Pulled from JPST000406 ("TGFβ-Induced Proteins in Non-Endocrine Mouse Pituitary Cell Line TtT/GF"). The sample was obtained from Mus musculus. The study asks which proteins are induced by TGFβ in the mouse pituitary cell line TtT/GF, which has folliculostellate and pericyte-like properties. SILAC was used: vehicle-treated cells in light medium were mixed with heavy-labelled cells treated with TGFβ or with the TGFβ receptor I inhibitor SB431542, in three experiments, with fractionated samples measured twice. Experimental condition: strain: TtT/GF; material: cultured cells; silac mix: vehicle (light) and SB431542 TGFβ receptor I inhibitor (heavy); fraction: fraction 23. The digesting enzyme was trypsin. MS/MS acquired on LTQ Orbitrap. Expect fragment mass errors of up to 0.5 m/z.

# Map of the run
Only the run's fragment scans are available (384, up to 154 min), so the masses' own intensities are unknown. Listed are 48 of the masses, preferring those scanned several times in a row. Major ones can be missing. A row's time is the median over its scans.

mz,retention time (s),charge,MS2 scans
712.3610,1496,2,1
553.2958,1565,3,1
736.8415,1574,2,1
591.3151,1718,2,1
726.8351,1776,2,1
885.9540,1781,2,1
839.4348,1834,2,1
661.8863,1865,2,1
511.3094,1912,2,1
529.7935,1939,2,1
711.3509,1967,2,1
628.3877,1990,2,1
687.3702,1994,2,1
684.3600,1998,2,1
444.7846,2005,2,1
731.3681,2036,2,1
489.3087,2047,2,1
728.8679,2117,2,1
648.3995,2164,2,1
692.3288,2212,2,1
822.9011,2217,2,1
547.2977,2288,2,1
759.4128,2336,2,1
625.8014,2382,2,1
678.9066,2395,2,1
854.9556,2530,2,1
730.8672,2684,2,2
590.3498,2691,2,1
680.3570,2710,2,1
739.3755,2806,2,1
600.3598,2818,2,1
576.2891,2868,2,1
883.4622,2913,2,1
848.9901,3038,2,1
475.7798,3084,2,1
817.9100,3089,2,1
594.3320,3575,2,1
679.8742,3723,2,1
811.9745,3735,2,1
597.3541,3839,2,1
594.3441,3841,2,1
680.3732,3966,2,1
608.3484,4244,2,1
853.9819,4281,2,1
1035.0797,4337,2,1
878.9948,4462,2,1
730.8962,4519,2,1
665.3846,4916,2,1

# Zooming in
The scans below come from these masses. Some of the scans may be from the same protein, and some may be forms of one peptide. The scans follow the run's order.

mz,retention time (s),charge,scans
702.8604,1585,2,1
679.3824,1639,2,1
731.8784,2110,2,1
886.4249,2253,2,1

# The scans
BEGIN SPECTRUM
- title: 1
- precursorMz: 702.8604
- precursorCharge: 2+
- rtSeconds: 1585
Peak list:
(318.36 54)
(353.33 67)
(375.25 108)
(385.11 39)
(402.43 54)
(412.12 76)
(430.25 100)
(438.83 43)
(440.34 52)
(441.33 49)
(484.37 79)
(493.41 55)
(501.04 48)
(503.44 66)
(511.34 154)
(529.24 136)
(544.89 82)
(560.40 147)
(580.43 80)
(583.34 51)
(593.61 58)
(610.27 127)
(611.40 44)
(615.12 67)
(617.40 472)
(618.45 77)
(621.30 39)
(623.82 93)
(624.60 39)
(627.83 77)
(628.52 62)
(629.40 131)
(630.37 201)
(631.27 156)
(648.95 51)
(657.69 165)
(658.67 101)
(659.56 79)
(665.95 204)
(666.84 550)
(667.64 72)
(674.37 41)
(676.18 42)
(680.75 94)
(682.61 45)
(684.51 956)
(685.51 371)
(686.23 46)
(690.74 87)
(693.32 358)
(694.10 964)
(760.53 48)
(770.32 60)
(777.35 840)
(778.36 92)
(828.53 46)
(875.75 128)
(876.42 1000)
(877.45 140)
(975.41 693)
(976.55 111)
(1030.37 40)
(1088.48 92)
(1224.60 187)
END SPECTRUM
Peak labels: y2 (318.36); y3 (375.25); b5 (430.25); y8²⁺ (438.83); y4 (503.44); b6-H2O (511.34); b6 (529.24); y10²⁺ (544.89); y5 (560.40); y11²⁺ (580.43); y6 (617.40); y6 13C (618.45); y12²⁺ (623.82); b7 (628.52); precursor-H2O²⁺ (694.10); b8-H2O (770.32); y7 (777.35); y7 13C (778.36); y8 (876.42); y8 13C (877.45); y9 (975.41); y9 13C (976.55); b11 (1030.37); y10 (1088.48); b13 (1224.60)
Suggested sequence: ASSALVVC(cam)GGQGHR(+6) (0.99)
From: Rho guanine nucleotide exchange factor 10 (Arhgef10, Q8C033)

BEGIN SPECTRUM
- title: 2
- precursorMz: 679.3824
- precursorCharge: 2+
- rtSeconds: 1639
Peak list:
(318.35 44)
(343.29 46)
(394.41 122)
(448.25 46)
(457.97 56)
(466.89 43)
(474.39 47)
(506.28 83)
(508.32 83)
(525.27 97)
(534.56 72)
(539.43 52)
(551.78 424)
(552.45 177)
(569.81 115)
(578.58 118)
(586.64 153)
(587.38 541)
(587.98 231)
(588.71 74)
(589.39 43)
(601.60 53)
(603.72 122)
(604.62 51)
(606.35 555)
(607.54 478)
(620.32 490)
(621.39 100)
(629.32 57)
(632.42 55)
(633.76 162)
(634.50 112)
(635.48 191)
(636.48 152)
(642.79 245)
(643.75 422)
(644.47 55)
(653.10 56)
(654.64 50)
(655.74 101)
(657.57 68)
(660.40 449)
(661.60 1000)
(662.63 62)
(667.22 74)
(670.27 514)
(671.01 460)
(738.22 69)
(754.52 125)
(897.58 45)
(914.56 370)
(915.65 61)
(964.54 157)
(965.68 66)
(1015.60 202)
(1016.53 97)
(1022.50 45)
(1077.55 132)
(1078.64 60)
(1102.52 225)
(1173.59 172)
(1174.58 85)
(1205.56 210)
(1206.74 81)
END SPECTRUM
Peak labels: b4 (343.29); y3 (394.41); y7²⁺ (457.97); y4-NH3 (506.28); y8²⁺ (508.32); y9²⁺ (551.78); y10²⁺ (587.38); y5 (620.32); y5 13C (621.39); y11²⁺ (643.75); precursor-H2O²⁺ (670.27); b7 (738.22); y6 (754.52); y7-NH3 (897.58); y7 (914.56); y7 13C (915.65); b9 (964.54); b9 13C (965.68); y8 (1015.60); y8 13C (1016.53); b10 (1077.55); b10 13C (1078.64); y9 (1102.52); y10 (1173.59); y10 13C (1174.58); b11 (1205.56); b11 13C (1206.74)
Suggested sequence: ALASTC(cam)K(+6)PELQK(+6) (0.99)
From: Protein Niban 1 (Niban1, Q3UW53)

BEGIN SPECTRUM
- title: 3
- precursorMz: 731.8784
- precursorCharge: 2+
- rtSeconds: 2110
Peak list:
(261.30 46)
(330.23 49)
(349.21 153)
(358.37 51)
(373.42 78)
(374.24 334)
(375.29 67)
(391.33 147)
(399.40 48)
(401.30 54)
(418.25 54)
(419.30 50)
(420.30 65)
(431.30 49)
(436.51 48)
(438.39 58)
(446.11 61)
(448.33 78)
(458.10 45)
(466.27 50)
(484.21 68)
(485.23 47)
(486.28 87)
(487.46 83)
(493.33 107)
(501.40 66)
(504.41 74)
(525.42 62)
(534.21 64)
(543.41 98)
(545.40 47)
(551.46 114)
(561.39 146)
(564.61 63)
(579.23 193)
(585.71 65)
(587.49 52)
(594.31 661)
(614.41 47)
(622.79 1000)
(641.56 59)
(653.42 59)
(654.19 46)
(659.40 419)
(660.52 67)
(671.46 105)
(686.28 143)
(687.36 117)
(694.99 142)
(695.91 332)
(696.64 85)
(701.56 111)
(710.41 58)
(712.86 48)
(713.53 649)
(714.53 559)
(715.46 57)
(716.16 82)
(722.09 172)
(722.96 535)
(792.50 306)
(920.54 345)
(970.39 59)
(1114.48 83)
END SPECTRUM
Peak labels: y3 (349.21); y4 (486.28); y5 (543.41); y6-H2O (653.42); y6 (671.46); precursor-H2O²⁺ (722.96); b7 (792.50); b8 (920.54); b10 (1114.48)
Suggested sequence: VQVDRPPQGHSSR (0.90)
From: DNA-directed RNA polymerase, mitochondrial (Polrmt, Q8BKF1)

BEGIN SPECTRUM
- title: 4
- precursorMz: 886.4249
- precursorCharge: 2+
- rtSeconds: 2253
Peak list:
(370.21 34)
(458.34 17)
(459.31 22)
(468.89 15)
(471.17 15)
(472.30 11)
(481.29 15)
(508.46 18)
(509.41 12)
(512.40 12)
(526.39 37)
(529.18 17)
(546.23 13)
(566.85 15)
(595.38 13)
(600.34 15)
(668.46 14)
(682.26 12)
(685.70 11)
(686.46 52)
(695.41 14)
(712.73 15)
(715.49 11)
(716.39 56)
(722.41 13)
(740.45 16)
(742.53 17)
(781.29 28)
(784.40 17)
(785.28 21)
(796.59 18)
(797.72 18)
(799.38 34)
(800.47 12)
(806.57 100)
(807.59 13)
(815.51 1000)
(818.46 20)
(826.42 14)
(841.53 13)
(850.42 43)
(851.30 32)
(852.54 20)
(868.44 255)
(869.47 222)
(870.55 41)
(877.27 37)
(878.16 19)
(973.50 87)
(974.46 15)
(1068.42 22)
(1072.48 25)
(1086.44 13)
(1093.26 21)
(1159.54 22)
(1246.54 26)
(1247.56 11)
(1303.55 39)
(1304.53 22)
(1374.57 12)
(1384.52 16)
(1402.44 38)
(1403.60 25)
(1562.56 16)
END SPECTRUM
Peak labels: y6 (686.46); y17-H2O²⁺ (806.57); y17²⁺ (815.51); b11-H2O or y8-H2O (868.44); y9 or b12 (973.50); b13-H2O (1068.42); y10 (1072.48); y11 (1159.54)
Suggested sequence: AAPGTAGSSVSSIC(cam)GVC(cam)GK(+6) (0.99)
From: MICAL-like protein 2 (Micall2, Q3TN34)

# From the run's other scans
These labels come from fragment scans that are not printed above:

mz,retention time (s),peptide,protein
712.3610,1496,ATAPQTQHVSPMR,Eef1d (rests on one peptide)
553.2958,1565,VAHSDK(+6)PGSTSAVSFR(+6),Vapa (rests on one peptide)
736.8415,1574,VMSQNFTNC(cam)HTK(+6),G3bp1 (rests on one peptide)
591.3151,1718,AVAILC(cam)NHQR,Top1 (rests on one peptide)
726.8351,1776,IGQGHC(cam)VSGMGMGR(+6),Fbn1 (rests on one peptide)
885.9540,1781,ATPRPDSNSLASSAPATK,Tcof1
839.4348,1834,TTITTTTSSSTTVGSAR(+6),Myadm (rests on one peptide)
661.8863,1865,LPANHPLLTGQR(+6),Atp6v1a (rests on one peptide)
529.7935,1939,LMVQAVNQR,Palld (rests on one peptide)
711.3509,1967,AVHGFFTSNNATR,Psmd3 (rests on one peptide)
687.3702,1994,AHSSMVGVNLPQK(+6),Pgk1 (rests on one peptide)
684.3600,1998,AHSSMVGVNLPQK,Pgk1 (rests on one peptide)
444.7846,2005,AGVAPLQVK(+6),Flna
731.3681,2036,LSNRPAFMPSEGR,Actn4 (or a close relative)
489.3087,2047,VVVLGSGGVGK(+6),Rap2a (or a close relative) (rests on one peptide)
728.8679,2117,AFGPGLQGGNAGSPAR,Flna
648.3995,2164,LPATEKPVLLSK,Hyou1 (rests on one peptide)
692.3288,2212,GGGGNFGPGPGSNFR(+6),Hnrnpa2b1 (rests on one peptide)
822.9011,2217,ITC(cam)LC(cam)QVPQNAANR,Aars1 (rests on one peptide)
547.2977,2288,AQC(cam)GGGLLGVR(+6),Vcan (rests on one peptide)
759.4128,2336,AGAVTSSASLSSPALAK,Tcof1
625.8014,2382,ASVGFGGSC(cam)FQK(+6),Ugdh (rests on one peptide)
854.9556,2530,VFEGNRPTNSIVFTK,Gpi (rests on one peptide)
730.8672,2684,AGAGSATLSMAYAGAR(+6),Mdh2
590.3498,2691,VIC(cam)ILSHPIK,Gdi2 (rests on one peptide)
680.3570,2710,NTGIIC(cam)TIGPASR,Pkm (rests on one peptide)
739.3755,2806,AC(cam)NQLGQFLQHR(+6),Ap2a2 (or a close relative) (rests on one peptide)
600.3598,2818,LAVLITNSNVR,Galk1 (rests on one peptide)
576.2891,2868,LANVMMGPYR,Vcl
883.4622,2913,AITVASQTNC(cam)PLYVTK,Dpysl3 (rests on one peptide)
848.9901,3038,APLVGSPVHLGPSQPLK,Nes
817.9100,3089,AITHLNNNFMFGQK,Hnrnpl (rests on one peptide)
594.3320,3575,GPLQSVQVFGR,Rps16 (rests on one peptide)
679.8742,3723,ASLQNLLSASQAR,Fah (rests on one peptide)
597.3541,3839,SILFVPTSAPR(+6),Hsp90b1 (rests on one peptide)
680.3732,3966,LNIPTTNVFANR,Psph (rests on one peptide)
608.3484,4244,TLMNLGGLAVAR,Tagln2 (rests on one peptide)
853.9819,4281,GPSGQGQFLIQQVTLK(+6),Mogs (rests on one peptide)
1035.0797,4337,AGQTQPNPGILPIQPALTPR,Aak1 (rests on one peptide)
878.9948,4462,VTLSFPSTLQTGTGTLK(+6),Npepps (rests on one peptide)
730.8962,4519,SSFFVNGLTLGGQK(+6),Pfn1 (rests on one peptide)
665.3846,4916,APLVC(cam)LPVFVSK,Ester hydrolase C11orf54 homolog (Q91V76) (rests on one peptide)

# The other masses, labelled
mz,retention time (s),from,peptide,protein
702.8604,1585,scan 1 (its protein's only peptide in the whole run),ASSALVVC(cam)GGQGHR(+6),Arhgef10 (rests on one peptide)
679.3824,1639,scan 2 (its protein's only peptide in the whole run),ALASTC(cam)K(+6)PELQK(+6),Niban1 (rests on one peptide)
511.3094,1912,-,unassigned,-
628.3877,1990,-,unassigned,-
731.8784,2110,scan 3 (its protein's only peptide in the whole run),VQVDRPPQGHSSR,Polrmt (rests on one peptide)
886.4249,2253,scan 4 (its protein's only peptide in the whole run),AAPGTAGSSVSSIC(cam)GVC(cam)GK(+6),Micall2 (rests on one peptide)
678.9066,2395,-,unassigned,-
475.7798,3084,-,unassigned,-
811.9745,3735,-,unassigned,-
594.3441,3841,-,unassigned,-